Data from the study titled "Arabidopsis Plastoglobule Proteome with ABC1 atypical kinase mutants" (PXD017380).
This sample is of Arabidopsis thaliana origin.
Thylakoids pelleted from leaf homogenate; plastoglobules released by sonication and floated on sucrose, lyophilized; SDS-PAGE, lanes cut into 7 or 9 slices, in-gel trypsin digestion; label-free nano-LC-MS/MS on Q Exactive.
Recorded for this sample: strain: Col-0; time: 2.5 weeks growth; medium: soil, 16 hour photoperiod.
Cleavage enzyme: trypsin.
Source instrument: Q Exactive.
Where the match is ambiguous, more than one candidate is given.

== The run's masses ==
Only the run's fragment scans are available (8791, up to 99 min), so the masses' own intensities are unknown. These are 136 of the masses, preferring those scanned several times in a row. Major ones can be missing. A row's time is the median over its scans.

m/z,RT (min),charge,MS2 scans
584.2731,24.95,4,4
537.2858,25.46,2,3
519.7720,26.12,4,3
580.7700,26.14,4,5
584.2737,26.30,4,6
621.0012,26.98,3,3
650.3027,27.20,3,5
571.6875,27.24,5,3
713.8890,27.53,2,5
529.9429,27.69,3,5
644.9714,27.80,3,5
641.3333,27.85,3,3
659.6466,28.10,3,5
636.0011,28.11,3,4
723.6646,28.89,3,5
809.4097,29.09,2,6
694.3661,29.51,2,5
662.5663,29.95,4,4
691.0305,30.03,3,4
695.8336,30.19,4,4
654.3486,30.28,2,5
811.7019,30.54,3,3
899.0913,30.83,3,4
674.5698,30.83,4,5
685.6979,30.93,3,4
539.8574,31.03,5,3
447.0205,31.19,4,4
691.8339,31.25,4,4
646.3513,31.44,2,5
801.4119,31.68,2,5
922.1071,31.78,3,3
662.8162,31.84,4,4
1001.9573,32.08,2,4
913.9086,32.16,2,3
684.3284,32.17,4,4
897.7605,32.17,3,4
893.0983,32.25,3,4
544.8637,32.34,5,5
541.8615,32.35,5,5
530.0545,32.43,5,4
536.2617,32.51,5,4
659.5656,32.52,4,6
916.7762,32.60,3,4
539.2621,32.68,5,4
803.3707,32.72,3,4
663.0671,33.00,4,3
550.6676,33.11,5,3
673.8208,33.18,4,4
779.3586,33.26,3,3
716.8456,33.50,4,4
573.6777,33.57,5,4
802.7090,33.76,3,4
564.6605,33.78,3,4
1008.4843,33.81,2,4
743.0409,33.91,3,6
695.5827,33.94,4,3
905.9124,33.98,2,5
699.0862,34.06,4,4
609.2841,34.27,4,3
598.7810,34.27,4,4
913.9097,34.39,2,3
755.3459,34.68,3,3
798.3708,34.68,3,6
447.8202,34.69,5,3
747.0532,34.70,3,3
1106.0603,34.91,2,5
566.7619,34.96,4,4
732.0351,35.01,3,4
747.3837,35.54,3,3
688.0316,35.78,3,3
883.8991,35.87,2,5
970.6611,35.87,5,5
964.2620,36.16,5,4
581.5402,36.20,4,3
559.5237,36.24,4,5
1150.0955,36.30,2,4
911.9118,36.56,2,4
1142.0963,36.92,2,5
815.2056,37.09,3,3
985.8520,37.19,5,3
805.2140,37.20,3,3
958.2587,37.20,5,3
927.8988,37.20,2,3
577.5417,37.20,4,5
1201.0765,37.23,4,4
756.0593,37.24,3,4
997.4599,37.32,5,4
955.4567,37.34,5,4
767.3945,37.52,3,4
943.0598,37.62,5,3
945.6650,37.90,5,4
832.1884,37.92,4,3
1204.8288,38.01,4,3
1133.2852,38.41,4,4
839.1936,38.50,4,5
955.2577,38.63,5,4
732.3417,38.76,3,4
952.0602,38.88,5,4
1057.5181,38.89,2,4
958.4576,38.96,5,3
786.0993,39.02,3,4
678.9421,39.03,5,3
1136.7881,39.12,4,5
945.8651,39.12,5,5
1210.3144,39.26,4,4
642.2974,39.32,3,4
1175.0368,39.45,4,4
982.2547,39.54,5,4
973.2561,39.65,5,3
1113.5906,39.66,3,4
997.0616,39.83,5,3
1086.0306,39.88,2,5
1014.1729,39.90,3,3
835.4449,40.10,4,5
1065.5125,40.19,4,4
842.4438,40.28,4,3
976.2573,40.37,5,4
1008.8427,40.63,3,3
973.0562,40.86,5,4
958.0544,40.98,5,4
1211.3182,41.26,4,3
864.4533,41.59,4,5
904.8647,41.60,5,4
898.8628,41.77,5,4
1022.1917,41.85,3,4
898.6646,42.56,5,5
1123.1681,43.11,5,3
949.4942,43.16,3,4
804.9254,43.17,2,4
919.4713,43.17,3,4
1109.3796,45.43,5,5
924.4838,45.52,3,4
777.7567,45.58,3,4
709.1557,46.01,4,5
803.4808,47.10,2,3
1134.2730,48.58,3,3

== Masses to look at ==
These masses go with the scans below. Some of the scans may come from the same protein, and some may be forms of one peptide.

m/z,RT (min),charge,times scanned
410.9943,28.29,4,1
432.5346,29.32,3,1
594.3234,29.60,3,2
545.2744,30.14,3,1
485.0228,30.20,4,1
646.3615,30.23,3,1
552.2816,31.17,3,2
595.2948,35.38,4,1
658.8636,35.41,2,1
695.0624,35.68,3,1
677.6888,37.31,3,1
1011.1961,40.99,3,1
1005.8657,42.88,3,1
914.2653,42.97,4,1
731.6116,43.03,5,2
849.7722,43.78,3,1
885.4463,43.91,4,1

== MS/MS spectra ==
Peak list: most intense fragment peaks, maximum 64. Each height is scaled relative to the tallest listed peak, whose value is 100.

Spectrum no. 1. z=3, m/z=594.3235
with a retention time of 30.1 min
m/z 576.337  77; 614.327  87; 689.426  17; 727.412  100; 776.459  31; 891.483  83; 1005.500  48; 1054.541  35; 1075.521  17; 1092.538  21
Possible identities:
* TVRQELYDSLVSKDK | 90%
From: Aspartate aminotransferase, chloroplastic (ASP5, P46248)
Fragment matches: b6 at 727.412, b5 at 614.327, y8 at 891.483, y5 at 576.337, b8 at 1005.500, y9 at 1054.541, y7 at 776.459, b9 at 1092.538, b9-NH3 at 1075.521, y6 at 689.426

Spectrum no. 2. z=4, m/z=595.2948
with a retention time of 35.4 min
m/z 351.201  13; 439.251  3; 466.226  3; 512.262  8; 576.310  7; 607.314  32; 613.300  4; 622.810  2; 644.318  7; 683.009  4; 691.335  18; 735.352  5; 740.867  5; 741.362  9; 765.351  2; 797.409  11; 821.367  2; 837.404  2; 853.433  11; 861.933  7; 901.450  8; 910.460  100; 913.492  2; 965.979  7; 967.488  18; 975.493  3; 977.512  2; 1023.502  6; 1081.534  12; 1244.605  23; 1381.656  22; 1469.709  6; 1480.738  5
Possible identities:
* AGGFPEPEIVHYNPKEFDFGK | 99%
From: Chloroplast stem-loop binding protein of 41 kDa b, chloroplastic (CSP41B, Q9SA52)
Fragment matches: y15^2 at 910.460, y15^3 at 607.314, y10 at 1244.605, y11 at 1381.656, y8 at 967.488, y11^2 at 691.335, y3 at 351.201, y9 at 1081.534, y13^2 at 797.409, y12^2 M+1 at 741.362, y15-H2O^2 at 901.450, y16-H2O^2 at 965.979, y14^2 at 861.933, y17^2 at 1023.502, y12^2 at 740.867, y12 at 1480.738, y5 at 613.300, y4 at 466.226, y10^2 at 622.810

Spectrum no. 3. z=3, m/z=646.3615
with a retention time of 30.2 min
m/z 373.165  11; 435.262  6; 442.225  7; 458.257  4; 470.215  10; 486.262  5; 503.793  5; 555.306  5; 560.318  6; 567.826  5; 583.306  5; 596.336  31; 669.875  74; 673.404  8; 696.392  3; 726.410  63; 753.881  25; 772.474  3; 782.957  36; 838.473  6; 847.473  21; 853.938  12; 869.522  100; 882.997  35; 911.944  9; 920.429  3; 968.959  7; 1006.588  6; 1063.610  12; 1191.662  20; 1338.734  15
Possible identities:
* ATAELLFGAGHPVIKEQR | 99%
From: Aspartate aminotransferase, chloroplastic (ASP5, P46248)
Fragment matches: y7 at 869.522, y12^2 at 669.875, y13^2 at 726.410, y14^2 at 782.957, y16^2 at 882.997, y11^2 at 596.336, y15^2 at 847.473, y11 at 1191.662, y12 at 1338.734, y9 at 1063.610, y5 at 673.404, y4 at 560.318, y15-H2O^2 at 838.473, y7^2 at 435.262, y8 at 1006.588, b12^2 at 583.306, y8^2 at 503.793, y10^2 at 567.826, b5 at 486.262, y6 at 772.474

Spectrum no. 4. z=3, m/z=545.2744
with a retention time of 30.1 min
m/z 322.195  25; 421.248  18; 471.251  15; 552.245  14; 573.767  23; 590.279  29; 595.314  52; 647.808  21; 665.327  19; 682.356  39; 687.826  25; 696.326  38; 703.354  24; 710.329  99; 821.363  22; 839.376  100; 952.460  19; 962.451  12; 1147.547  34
Possible identities:
* IKDNPNIEDC(+71.04)VFR | 85%
From: Peptidyl-prolyl cis-trans isomerase CYP38, chloroplastic (CYP38, Q9SSA5)
Fragment matches: y6 at 839.376, y5 at 710.329, y4 at 595.314, b6 at 682.356, y9-NH3^2 at 573.767, y6-H2O at 821.363, b11-H2O^2 at 647.808, y7 at 952.460, b6-NH3 at 665.327, y3 at 421.248, b4 at 471.251

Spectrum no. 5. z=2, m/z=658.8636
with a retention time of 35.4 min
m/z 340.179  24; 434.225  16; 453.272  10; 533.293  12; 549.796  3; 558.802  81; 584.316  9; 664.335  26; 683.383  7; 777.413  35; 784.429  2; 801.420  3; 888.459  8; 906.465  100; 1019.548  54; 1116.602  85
Possible identities:
* TVPLEIMVTGEK | 99%
From: Peptidyl-prolyl cis-trans isomerase CYP38, chloroplastic (CYP38, Q9SSA5)
Fragment matches: y8 at 906.465, y10 at 1116.602, y10^2 at 558.802, y9 at 1019.548, y7 at 777.413, y6 at 664.335, y4 at 434.225, y5 at 533.293, internal PLEI at 453.272, internal PLEIM at 584.316, y8-H2O at 888.459, internal PLEIMV at 683.383, y10-H2O^2 at 549.796, b7 at 784.429

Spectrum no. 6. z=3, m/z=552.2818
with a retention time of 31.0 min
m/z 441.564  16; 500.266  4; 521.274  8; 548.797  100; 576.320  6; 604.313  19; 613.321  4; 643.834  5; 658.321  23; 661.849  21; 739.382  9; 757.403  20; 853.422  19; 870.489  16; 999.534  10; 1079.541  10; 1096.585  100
Relative to scan 2, the neutral mass is about 723.33 Da lighter. Shifted by that mass, divided by the ion's charge: that scan's y10 to 521.274 (y4 here), y12 to 757.403 (y6 here), y14^2 to 500.266 (y8^2 here), y15^2 to 548.797 (y9^2 here), y17^2 to 661.849 (y11^2 here).
Possible identities:
* AGGFPEPEIVHYNPK | 99%
From: Chloroplast stem-loop binding protein of 41 kDa b, chloroplastic (CSP41B, Q9SA52)
Fragment matches: y9 at 1096.585, y9^2 at 548.797, y11^2 at 661.849, y6 at 757.403, y10-H2O^2 at 604.313, y7 at 870.489, y8 at 999.534, internal PEIVHY at 739.382, y4 at 521.274, internal PEIVH at 576.320, y8^2 at 500.266, y10^2 at 613.321

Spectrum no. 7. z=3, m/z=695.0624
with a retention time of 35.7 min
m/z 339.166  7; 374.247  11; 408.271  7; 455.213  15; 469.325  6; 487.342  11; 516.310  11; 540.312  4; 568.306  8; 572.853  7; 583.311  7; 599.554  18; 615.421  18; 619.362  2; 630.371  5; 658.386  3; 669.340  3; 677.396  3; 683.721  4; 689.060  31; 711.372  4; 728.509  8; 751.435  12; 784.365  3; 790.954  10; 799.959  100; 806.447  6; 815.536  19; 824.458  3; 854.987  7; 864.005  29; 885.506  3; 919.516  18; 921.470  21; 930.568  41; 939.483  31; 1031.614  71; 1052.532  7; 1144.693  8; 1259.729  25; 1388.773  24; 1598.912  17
Possible identities:
* EVQKPLEDITDSLKIAGVK | 99%
From: Peptidyl-prolyl cis-trans isomerase CYP38, chloroplastic (CYP38, Q9SSA5)
Fragment matches: y15^2 at 799.959, y10 at 1031.614, y9 at 930.568, b8 at 939.483, precursor-H2O^3 at 689.060, y16^2 at 864.005, y12 at 1259.729, y13 at 1388.773, b8-H2O at 921.470, y8 at 815.536, b17^2 at 919.516, y6 at 615.421, y15 at 1598.912, internal PLED at 455.213, y14^2 at 751.435, y4 at 374.247, y10^2 at 516.310, y15-H2O^2 at 790.954, y11 at 1144.693, y7 at 728.509, b10-H2O^2 at 568.306, b3-H2O at 339.166, y8^2 at 408.271, y11^2 at 572.853, b7-H2O at 806.447, y12^2 at 630.371, b6-H2O at 677.396, b7 at 824.458, b12-H2O^2 at 669.340

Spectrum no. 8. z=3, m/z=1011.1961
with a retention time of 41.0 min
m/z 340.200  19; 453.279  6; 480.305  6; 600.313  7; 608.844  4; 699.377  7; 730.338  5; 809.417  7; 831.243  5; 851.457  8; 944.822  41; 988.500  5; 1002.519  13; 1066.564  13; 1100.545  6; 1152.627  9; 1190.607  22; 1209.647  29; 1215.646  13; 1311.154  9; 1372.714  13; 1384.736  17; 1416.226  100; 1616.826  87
Possible identities:
* TVPLEIM(+15.99)VTGEKTPFYGSTLEELGLYK | 90%
From: Peptidyl-prolyl cis-trans isomerase CYP38, chloroplastic (CYP38, Q9SSA5)
Fragment matches: y25^2 at 1416.226, y14 at 1616.826, y11 at 1209.647, y12 at 1372.714, y23^2 at 1311.154, y10 at 1152.627, y7 at 851.457, internal PLEIM(+15.99) at 600.313, b13-H2O^2 at 699.377

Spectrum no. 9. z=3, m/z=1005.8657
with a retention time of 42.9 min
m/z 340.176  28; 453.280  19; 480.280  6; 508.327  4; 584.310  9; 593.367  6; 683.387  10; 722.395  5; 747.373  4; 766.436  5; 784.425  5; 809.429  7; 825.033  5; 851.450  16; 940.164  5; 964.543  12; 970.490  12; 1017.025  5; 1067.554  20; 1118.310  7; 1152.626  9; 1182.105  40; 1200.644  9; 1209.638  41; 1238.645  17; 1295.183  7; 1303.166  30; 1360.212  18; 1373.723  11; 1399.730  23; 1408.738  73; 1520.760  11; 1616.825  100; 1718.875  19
Against scan 8, this peptide measures about 15.99 Da lighter. Shared peaks include that scan's y7, y10, y11 and y14. Shifted by that mass, divided by the ion's charge: scan 8's y23^2 to 1303.166.
Possible identities:
* TVPLEIMVTGEKTPFYGSTLEELGLYK | 90%
From: Peptidyl-prolyl cis-trans isomerase CYP38, chloroplastic (CYP38, Q9SSA5)
Fragment matches: y14 at 1616.825, y11 at 1209.638, y21^2 at 1182.105, y23^2 at 1303.166, b13 at 1399.730, y22^2 at 1238.645, y7 at 851.450, y8 at 964.543, y10 at 1152.626, internal PLEIM at 584.310, y4 at 480.280, y5 at 593.367, y6 at 722.395, b7 at 784.425

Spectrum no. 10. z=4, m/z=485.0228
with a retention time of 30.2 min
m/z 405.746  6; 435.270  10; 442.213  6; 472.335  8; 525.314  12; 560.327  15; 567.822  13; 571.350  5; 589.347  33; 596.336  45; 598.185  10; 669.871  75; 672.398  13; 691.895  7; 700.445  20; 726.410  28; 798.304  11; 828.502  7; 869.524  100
Same neutral mass as scan 3, at another charge and at about the same time. The peaks in common include that scan's y7, y7^2, y10^2, y11^2, y12^2 and y13^2.
Possible identities:
* ATAELLFGAGHPVIKEQR | 90%
From: Aspartate aminotransferase, chloroplastic (ASP5, P46248)
Fragment matches: y7 at 869.524, y12^2 at 669.871, y11^2 at 596.336, y13^2 at 726.410, y10^2 at 567.822, y7^2 at 435.270

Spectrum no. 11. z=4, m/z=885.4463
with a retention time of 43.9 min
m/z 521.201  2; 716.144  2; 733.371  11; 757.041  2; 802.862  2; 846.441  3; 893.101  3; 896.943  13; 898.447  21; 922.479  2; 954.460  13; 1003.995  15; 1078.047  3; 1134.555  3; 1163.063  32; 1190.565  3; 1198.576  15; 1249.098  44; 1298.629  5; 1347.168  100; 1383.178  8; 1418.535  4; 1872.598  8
Possible identities:
* IVLDGYNAPVTAGNFVDLVERHFYDGMEIQR | 90%
From: Peptidyl-prolyl cis-trans isomerase CYP38, chloroplastic (CYP38, Q9SSA5)
Fragment matches: y23^2 at 1347.168, y21^2 at 1249.098, y19^2 at 1163.063, y23^3 at 898.447, y20^2 at 1198.576, y16^2 at 1003.995, y14^2 at 896.943, y15^2 at 954.460, y6 at 733.371, y22^2 at 1298.629, y18^2 at 1134.555, b8 at 846.441

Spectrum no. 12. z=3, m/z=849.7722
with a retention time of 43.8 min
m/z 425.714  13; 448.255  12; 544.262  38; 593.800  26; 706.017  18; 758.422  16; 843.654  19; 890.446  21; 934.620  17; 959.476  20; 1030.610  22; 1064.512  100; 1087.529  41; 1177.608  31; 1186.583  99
Possible identities:
* NLDQKIMDEVIAISSEEAIETAK | 60%
From: Cysteine synthase, mitochondrial (OASC, Q43725), if the peptide is right
Fragment matches: y10 at 1064.512, b10 at 1186.583, b9 at 1087.529, b9^2 at 544.262, y11 at 1177.608, b10^2 at 593.800, y8 at 890.446, y9-H2O at 959.476

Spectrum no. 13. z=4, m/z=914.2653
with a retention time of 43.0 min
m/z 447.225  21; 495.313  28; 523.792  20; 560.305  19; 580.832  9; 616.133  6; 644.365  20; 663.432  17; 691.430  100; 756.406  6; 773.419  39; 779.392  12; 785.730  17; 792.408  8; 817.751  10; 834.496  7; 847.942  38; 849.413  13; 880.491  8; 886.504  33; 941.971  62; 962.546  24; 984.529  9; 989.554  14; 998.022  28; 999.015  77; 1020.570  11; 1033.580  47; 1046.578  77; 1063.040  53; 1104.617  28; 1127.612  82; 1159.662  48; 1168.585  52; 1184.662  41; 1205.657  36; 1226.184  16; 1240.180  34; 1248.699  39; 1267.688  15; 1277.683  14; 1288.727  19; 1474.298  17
Possible identities:
* AGRPIPVPNSGIQISQLGHVKDLATAFLNVLGNEK | 90%
From: Chloroplast stem-loop binding protein of 41 kDa b, chloroplastic (CSP41B, Q9SA52)
Fragment matches: b7 at 691.430, y21^2 at 1127.612, b11 at 1046.578, b12 at 1159.662, y9 at 1033.580, y7 at 773.419, y11 at 1205.657, y8 at 886.504, b5 at 495.313, y10 at 1104.617, y4 at 447.225, b13^2 at 644.365, b11^2 at 523.792, y5 at 560.305, a7 at 663.432, b10 at 989.554

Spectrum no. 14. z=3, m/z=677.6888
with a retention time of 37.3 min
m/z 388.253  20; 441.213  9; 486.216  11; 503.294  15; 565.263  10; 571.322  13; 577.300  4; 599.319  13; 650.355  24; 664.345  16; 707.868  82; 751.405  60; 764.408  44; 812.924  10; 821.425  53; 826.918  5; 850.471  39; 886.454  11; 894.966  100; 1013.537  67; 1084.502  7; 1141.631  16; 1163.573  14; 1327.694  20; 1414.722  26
Possible identities:
* EIFNISGEKYVTFDGLAK | 99%
From: Chloroplast stem-loop binding protein of 41 kDa b, chloroplastic (CSP41B, Q9SA52)
Fragment matches: y16^2 at 894.966, y13^2 at 707.868, y9 at 1013.537, y7 at 751.405, y15^2 at 821.425, y14^2 at 764.408, y8 at 850.471, y13 at 1414.722, y6 at 650.355, y4 at 388.253, y12 at 1327.694, y10 at 1141.631, y12^2 at 664.345, b10-H2O at 1163.573, y10^2 at 571.322, b5-H2O at 599.319, y16-NH3^2 at 886.454, y15-NH3^2 at 812.924

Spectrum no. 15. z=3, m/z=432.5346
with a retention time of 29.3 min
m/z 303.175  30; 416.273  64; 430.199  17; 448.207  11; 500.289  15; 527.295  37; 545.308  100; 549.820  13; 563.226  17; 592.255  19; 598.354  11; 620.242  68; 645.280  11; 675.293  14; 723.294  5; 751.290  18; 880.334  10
Possible identities:
* HFYDGMEIQR | 99%
From: Peptidyl-prolyl cis-trans isomerase CYP38, chloroplastic (CYP38, Q9SSA5)
Fragment matches: y4 at 545.308, b5 at 620.242, y4-H2O at 527.295, y2 at 303.175, a5 at 592.255, b6 at 751.290, b4 at 563.226, b3 at 448.207, b7 at 880.334, a6 at 723.294

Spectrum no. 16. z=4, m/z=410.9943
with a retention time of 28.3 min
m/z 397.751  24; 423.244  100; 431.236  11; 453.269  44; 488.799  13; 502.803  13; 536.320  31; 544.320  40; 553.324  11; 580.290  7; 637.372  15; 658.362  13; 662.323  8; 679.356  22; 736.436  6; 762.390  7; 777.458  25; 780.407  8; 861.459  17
Possible identities:
* ILVKEGHQVTLFTR | 90%
From: Chloroplast stem-loop binding protein of 41 kDa b, chloroplastic (CSP41B, Q9SA52)
Fragment matches: b8^2 at 453.269, b10-H2O^2 at 544.320, y4 at 536.320, b7 at 777.458, y5 at 637.372, b9^2 at 502.803, y11^2 at 658.362, b10^2 at 553.324, y6 at 736.436

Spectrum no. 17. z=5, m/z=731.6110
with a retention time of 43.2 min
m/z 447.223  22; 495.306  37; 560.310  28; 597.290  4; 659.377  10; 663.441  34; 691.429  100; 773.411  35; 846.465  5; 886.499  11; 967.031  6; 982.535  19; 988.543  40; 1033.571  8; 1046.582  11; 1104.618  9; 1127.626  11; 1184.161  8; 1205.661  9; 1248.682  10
Same neutral mass as scan 13, at another charge and at about the same time. The peaks in common include scan 13's b11, y4, y5, y8, y9, y10, y11 and y21^2.
Possible identities:
* AGRPIPVPNSGIQISQLGHVKDLATAFLNVLGNEK | 90%
From: Chloroplast stem-loop binding protein of 41 kDa b, chloroplastic (CSP41B, Q9SA52)
Fragment matches: b7 at 691.429, y28^3 at 988.543, b5 at 495.306, y5 at 560.310, y4 at 447.223, y21^2 at 1127.626, y8 at 886.499, b11 at 1046.582, y6 at 659.377, y10 at 1104.618, y11 at 1205.661, y22^2 at 1184.161, y9 at 1033.571

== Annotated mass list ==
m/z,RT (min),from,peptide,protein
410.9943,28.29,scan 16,ILVKEGHQVTLFTR,CSP41B
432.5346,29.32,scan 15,HFYDGMEIQR,CYP38
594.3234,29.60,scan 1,TVRQELYDSLVSKDK,ASP5
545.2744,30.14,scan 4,IKDNPNIEDC(+71.04)VFR,CYP38
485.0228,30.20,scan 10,ATAELLFGAGHPVIKEQR,ASP5
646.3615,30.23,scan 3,ATAELLFGAGHPVIKEQR,ASP5
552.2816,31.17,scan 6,AGGFPEPEIVHYNPK,CSP41B
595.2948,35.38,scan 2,AGGFPEPEIVHYNPKEFDFGK,CSP41B
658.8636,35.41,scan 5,TVPLEIMVTGEK,CYP38
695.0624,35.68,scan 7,EVQKPLEDITDSLKIAGVK,CYP38
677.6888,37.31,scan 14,EIFNISGEKYVTFDGLAK,CSP41B
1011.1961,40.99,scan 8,TVPLEIM(+15.99)VTGEKTPFYGSTLEELGLYK,CYP38
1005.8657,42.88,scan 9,TVPLEIMVTGEKTPFYGSTLEELGLYK,CYP38
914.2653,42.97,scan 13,AGRPIPVPNSGIQISQLGHVKDLATAFLNVLGNEK,CSP41B
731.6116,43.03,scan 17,AGRPIPVPNSGIQISQLGHVKDLATAFLNVLGNEK,CSP41B
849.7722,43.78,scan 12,NLDQKIMDEVIAISSEEAIETAK (uncertain),"OASC, if the peptide is right"
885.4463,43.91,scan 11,IVLDGYNAPVTAGNFVDLVERHFYDGMEIQR,CYP38

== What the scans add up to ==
- Scans 1, 3 and 10: 2 peptides of Aspartate aminotransferase, chloroplastic (ASP5, P46248). These scans cover residues 128-145 and 372-386 of its 453 residues.
- Scans 2, 6, 13, 14, 16 and 17: 5 peptides of Chloroplast stem-loop binding protein of 41 kDa b, chloroplastic (CSP41B, Q9SA52). These scans cover residues 72-85, 231-265, 269-286 and 291-311 of its 378 residues.
- Scans 4, 5, 7, 8, 9, 11 and 15: 6 peptides of Peptidyl-prolyl cis-trans isomerase CYP38, chloroplastic (CYP38, Q9SSA5). These scans cover residues 120-138, 247-290 and 318-344 of its 437 residues.